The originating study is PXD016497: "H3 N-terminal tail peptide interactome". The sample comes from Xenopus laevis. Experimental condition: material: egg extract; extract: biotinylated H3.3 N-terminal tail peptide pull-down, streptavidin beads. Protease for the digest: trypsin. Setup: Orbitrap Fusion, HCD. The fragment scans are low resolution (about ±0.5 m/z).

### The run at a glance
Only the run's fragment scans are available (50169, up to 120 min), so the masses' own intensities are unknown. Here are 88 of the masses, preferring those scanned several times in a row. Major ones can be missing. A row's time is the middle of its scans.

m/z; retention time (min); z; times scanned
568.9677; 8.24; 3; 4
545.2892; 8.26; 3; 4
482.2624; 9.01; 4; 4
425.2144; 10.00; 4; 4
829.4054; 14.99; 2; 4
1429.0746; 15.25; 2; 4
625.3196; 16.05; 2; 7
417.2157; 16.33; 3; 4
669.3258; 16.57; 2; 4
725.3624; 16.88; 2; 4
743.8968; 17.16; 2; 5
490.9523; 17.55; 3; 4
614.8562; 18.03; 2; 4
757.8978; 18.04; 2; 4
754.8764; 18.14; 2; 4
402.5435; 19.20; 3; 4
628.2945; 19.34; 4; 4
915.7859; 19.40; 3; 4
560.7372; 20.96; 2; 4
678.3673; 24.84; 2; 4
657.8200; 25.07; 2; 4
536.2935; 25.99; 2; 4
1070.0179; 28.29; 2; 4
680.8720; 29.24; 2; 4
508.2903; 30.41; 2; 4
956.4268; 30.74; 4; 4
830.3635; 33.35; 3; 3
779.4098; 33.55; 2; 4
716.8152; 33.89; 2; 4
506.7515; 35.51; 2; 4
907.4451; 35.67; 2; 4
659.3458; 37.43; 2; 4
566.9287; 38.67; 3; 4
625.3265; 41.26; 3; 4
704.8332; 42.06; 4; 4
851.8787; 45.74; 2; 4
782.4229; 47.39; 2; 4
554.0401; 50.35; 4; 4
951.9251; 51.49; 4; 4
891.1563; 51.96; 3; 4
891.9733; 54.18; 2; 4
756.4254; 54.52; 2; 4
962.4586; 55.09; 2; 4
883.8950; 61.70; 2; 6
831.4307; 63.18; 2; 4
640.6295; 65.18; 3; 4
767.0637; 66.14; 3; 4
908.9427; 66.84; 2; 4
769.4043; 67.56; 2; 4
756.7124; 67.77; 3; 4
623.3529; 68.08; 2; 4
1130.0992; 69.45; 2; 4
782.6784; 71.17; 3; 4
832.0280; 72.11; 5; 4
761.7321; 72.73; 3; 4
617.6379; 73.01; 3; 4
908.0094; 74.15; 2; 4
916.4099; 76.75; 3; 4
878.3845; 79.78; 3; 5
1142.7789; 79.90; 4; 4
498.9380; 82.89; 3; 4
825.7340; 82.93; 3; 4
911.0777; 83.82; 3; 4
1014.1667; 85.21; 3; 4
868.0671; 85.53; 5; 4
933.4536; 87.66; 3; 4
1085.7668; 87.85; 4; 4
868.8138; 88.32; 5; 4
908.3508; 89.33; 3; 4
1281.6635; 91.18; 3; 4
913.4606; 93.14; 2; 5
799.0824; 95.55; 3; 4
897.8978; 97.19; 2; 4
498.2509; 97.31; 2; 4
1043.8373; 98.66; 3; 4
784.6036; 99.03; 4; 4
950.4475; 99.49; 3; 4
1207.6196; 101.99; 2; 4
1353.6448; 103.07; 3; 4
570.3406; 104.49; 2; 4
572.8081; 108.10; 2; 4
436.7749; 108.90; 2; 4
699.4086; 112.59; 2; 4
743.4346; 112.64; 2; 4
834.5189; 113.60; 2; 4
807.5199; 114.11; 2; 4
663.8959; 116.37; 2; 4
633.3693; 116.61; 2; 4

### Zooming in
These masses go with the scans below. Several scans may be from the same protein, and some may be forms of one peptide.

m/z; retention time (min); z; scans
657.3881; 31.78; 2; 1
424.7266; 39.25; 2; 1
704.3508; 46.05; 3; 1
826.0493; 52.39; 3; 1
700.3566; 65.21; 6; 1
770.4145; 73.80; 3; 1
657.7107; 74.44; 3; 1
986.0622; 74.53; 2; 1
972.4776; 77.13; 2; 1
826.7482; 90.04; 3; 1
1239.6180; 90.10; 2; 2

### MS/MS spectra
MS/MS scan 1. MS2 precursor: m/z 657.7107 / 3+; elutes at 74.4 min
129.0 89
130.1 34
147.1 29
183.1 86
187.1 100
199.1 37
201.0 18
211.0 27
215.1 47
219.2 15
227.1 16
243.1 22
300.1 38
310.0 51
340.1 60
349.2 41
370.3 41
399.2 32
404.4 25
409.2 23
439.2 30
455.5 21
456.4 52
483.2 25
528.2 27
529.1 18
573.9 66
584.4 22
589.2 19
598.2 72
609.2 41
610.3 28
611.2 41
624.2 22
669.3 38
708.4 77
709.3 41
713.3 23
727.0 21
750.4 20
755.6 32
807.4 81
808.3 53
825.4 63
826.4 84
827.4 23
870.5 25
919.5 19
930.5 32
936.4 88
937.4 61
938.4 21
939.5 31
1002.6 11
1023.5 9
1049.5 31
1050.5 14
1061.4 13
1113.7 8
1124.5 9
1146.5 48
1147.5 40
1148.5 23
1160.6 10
Peak identities: 147.1 [y1], 310.0 [y2], 409.2 [y3], 609.2 [y5], 708.4 [y6], 807.4 [y7], 936.4 [y8], 1049.5 [y9], 1146.5 [y10], 573.9 [y10++], 215.1 [b2], 456.4 [b4], 349.2 [b7++], 825.4 [b8], 129.0 [y1-H2O], 439.2 [b4-NH3], 187.1 [a2], 404.4 [y7++ or b8-H2O++], 709.3 [y6 M+1], 808.3 [y7 M+1], 937.4 [y8 M+1], 1050.5 [y9 M+1], 1147.5 [y10 M+1]
Leading candidate: TLKLPGSQPLEVVEAVYK
ID confidence: 99%
Runners-up: none in contention

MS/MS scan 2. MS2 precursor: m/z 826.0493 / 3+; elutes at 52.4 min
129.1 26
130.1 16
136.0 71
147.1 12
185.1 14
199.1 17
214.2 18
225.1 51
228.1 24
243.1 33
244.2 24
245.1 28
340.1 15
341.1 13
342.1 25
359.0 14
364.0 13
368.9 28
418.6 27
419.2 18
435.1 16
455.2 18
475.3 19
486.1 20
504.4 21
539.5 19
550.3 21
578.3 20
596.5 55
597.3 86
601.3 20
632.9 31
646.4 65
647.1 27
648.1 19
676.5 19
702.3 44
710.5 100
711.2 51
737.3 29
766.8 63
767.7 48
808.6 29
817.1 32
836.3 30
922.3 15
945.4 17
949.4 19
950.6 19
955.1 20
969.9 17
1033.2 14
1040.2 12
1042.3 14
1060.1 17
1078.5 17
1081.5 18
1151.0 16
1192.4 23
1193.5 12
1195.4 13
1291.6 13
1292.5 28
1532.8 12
Peak identities: 504.4 [y4], 1195.4 [y19++], 225.1 [b2], 737.3 [b6], 836.3 [b7], 418.6 [b7++], 949.4 [b8], 475.3 [b8++], 1078.5 [b9], 1192.4 [b10], 596.5 [b10++], 1291.6 [b11], 646.4 [b11++], 710.5 [b12++], 1532.8 [b13], 766.8 [b13++], 245.1 [y2-NH3], 359.0 [y3-NH3], 601.3 [y5-NH3], 486.1 [b4 or y4-H2O], 136.0 [Imm-Y], 1193.5 [b10 M+1]
Leading candidate: SHFNNHVLENVQLYYNQNNE
ID confidence: 99%
Runners-up: none in contention

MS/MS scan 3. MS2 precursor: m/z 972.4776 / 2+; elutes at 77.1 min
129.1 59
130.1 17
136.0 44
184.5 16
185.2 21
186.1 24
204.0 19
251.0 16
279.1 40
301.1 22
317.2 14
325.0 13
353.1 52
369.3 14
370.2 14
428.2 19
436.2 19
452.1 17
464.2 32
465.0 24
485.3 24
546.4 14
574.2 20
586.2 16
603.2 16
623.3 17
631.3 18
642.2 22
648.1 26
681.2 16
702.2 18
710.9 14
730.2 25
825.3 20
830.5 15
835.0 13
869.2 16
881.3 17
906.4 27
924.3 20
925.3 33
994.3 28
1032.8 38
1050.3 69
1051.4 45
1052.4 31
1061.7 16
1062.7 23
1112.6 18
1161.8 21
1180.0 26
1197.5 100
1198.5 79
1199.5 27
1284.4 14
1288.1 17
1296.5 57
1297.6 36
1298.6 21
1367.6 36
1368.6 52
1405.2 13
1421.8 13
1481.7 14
Peak identities: 204.0 [y2], 317.2 [y3], 574.2 [y5], 702.2 [y6], 906.4 [y8], 1050.3 [y10], 1197.5 [y11], 1296.5 [y12], 1367.6 [y13], 279.1 [b2], 464.2 [b4], 648.1 [b6], 186.1 [y2-H2O], 428.2 [y4-NH3], 631.3 [b6-NH3], 730.2 [b7-NH3], 251.0 [a2], 1051.4 [y10 M+1], 1198.5 [y11 M+1], 1297.6 [y12 M+1]
Leading candidate: YDGQIAVFGSGFQEQLGK
ID confidence: 99%
Runners-up: none in contention

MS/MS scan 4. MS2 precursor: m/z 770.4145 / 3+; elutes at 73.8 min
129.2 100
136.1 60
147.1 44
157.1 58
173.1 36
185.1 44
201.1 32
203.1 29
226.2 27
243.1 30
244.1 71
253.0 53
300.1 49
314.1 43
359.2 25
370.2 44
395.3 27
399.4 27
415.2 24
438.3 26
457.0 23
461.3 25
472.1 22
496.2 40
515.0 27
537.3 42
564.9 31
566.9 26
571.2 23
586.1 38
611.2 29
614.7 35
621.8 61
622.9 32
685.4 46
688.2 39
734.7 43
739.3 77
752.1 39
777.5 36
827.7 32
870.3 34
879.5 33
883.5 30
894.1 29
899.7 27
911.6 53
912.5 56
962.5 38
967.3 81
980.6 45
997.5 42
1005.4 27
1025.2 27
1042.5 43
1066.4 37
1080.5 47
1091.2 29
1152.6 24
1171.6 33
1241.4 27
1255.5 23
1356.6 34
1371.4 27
Peak identities: 147.1 [y1], 244.1 [y2], 739.3 [y7], 370.2 [y7++], 997.5 [y10], 870.3 [y18++], 571.2 [b5], 911.6 [b9], 1042.5 [b10], 586.1 [b11++], 621.8 [b12++], 685.4 [b14++], 226.2 [y2-H2O], 1152.6 [b11-H2O]
Leading candidate: LRPGFLGGIMQAAGNSPPAMVPK
ID confidence: 99%
Runners-up: none in contention

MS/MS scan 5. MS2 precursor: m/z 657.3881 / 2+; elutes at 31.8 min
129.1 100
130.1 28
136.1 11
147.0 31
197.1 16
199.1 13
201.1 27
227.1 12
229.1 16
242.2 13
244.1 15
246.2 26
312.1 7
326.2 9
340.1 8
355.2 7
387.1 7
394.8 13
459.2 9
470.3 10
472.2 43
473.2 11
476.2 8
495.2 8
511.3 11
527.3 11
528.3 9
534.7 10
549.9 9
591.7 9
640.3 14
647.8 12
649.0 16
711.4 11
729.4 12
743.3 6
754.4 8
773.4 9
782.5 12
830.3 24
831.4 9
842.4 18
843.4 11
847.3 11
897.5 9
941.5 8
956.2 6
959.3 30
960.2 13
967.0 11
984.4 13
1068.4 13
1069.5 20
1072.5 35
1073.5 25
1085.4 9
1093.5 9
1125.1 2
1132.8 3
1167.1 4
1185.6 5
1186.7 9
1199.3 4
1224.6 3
Peak identities: 147.0 [y1], 246.2 [y2], 472.2 [y4], 743.3 [y7], 830.3 [y8], 959.3 [y9], 1072.5 [y10], 1185.6 [y11], 242.2 [b2], 355.2 [b3], 729.4 [b7], 842.4 [b8], 470.3 [b9++], 1068.4 [b10], 534.7 [b10++], 129.1 [y1-H2O], 229.1 [y2-NH3], 640.3 [b6-H2O], 711.4 [b7-H2O], 473.2 [y4 M+1], 831.4 [y8 M+1], 843.4 [b8 M+1], 960.2 [y9 M+1], 1073.5 [y10 M+1]
Leading candidate: KLIESSALPEVK
ID confidence: 99%
Runners-up: none in contention

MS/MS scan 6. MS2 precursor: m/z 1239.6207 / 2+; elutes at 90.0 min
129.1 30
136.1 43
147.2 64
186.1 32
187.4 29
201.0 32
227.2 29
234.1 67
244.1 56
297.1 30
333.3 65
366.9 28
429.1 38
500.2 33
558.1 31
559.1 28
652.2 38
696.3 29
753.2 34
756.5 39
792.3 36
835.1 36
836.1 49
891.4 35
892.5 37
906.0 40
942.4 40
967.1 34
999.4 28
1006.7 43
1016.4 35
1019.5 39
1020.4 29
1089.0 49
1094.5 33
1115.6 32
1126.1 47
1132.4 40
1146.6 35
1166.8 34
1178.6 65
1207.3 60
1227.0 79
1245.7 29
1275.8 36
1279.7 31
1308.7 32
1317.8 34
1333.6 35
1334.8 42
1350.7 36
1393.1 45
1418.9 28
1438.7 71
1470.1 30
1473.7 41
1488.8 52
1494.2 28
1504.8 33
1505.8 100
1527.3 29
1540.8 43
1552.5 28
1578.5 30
Peak identities: 147.2 [y1], 234.1 [y2], 333.3 [y3], 891.4 [y9], 1019.5 [y10], 1132.4 [y11], 1245.7 [y12], 1504.8 [y15], 753.2 [y15++], 186.1 [b2], 429.1 [b5], 129.1 [y1-H2O], 696.3 [b8-NH3], 1020.4 [y10 M+1]
Leading candidate: ANADGVQGNFSGDLLQSGGMLIVSK
ID confidence: 90%
Runners-up: none in contention

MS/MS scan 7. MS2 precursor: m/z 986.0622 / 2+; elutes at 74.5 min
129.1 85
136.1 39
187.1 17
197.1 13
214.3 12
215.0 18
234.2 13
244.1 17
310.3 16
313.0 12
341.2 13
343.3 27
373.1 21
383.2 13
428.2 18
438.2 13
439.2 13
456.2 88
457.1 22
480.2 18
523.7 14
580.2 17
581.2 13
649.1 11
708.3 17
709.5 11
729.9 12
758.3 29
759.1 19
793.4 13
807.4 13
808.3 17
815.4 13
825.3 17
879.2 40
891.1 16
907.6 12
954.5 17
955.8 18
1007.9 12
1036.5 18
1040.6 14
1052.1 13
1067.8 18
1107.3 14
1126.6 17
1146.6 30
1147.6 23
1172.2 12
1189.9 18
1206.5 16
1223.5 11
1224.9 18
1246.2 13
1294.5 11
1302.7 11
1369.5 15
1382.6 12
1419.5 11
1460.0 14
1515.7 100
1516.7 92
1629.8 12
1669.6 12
Same neutral mass as scan 1, in a different charge state and at about the same time. Recurring here: scan 1's b2, b4, y2, y6 and y10.
Peak identities: 310.3 [y2], 480.2 [y4], 708.3 [y6], 1146.6 [y10], 1515.7 [y14], 758.3 [y14++], 879.2 [y16++], 215.0 [b2], 343.3 [b3], 456.2 [b4], 129.1 [y1-H2O], 197.1 [b2-H2O], 438.2 [b4-H2O], 439.2 [b4-NH3], 808.3 [b8-NH3], 187.1 [a2], 428.2 [a4], 807.4 [y7 or b8-H2O], 136.1 [Imm-Y], 457.1 [b4 M+1], 1516.7 [y14 M+1]
Leading candidate: TLKLPGSQPLEVVEAVYK
ID confidence: 99%
Runners-up: none in contention

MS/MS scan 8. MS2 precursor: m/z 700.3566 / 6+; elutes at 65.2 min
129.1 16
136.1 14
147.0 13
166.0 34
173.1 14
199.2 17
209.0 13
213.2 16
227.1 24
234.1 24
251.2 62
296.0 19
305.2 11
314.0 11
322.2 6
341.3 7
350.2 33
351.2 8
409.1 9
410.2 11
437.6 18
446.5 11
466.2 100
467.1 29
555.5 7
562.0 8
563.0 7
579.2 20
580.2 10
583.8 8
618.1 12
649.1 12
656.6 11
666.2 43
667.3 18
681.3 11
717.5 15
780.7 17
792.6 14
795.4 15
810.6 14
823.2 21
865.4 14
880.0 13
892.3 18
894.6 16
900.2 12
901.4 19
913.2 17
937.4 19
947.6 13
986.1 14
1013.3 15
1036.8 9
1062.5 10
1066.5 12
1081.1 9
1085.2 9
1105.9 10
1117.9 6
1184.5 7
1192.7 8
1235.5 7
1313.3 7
Peak identities: 409.1 [y3], 466.2 [y4], 579.2 [y5], 666.2 [y6], 795.4 [y7], 892.3 [y8], 1105.9 [y19++], 251.2 [b2], 350.2 [b3], 1235.5 [b11], 880.0 [b16++], 937.4 [b17++], 305.2 [y2-NH3], 1184.5 [b21-H2O++], 351.2 [b3 M+1], 467.1 [y4 M+1], 580.2 [y5 M+1], 667.3 [y6 M+1]
Leading candidate: IHVSDQEIQNAHASLDDNRLEELKHTLPTPESLGSFR
ID confidence: 90%
Runners-up: none in contention

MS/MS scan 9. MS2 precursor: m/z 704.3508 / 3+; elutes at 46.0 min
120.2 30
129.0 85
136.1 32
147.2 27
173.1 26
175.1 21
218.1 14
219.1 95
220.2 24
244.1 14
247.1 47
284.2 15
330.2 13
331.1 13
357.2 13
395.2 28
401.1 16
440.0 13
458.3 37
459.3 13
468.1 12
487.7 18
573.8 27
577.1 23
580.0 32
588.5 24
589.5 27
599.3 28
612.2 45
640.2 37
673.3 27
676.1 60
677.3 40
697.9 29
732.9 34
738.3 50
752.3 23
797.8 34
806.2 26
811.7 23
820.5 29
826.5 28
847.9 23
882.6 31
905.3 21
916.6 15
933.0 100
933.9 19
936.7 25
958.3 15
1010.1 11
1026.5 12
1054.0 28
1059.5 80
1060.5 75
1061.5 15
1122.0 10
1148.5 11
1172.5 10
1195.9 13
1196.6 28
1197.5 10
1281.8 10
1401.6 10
Peak identities: 175.1 [y1], 458.3 [y4], 1059.5 [y9], 1196.6 [y10], 732.9 [y12++], 797.8 [y13++], 882.6 [y15++], 933.0 [y16++], 247.1 [b2], 640.2 [b11++], 244.1 [y2-H2O], 330.2 [b3-H2O], 401.1 [b4-H2O], 916.6 [b16-H2O++], 219.1 [a2], 120.2 [Imm-F], 459.3 [y4 M+1], 1197.5 [y10 M+1]
Leading candidate: FVTAVEMHHPEFVEPVSR
ID confidence: 99%
Runners-up: none in contention

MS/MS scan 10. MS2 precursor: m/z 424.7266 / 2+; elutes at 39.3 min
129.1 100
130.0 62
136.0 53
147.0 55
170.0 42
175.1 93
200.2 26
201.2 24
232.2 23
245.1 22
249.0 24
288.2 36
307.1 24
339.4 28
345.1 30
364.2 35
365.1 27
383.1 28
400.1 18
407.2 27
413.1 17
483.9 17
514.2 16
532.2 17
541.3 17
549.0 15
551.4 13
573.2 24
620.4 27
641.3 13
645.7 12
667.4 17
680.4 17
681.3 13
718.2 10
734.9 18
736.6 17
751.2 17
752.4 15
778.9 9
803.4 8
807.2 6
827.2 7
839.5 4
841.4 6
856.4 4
Peak identities: no ion series assigned
Leading candidate: no peptide assigned

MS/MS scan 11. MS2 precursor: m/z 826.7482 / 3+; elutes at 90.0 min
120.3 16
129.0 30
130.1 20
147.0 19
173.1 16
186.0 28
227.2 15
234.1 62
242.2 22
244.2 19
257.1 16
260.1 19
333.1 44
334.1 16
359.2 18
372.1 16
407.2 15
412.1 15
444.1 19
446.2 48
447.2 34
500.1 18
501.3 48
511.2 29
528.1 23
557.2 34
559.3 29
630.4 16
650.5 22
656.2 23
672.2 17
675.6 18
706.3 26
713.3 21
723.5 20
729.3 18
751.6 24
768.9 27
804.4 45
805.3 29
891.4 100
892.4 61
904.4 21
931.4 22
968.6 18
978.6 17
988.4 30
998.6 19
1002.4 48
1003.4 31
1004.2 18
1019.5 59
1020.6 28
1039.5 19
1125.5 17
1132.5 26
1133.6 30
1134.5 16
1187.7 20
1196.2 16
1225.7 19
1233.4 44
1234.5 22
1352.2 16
The same neutral mass as scan 6, at another charge and at about the same time. Shared peaks include scan 6's b2, y1, y2, y3, y9, y10 and y11.
Peak identities: 147.0 [y1], 234.1 [y2], 333.1 [y3], 446.2 [y4], 559.3 [y5], 804.4 [y8], 891.4 [y9], 1019.5 [y10], 1132.5 [y11], 186.0 [b2], 257.1 [b3], 372.1 [b4], 528.1 [b6], 656.2 [b7], 713.3 [b8], 1233.4 [b13], 129.0 [y1-H2O], 729.3 [y7-H2O], 1002.4 [y10-NH3], 412.1 [b5-NH3], 511.2 [b6-NH3], 805.3 [y8 M+1], 892.4 [y9 M+1], 1003.4 [y10-NH3 M+1], 1020.6 [y10 M+1], 1234.5 [b13 M+1]
Leading candidate: ANADGVQGNFSGDLLQSGGMLIVSK
ID confidence: 99%
Runners-up: none in contention

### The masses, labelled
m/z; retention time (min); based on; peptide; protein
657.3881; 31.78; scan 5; KLIESSALPEVK; gstk1.L
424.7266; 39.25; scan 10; unlabelled; -
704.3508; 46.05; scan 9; FVTAVEMHHPEFVEPVSR; gstk1.L
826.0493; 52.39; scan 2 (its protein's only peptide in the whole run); SHFNNHVLENVQLYYNQNNE; adenine phosphoribosyltransferase (A0A974DME5) (rests on one peptide)
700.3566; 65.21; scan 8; IHVSDQEIQNAHASLDDNRLEELKHTLPTPESLGSFR; uba1a
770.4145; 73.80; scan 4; LRPGFLGGIMQAAGNSPPAMVPK; gstk1.L
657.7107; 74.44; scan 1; TLKLPGSQPLEVVEAVYK; uba1a
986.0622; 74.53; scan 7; TLKLPGSQPLEVVEAVYK; uba1a
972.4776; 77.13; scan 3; YDGQIAVFGSGFQEQLGK; uba1a
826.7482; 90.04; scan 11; ANADGVQGNFSGDLLQSGGMLIVSK; prxl2b
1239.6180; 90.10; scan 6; ANADGVQGNFSGDLLQSGGMLIVSK; prxl2b

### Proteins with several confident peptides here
- Scans 1, 3, 7 and 8: 3 peptides of E1 ubiquitin-activating enzyme (uba1a, Q801S7). These scans cover residues 452-469, 677-694 and 808-844 of its 1059 residues.
- Scans 4, 5 and 9: 3 peptides of Glutathione S-transferase kappa (gstk1.L, A0A1L8FIX2). These scans cover residues 38-60, 101-118 and 153-164 of its 223 residues.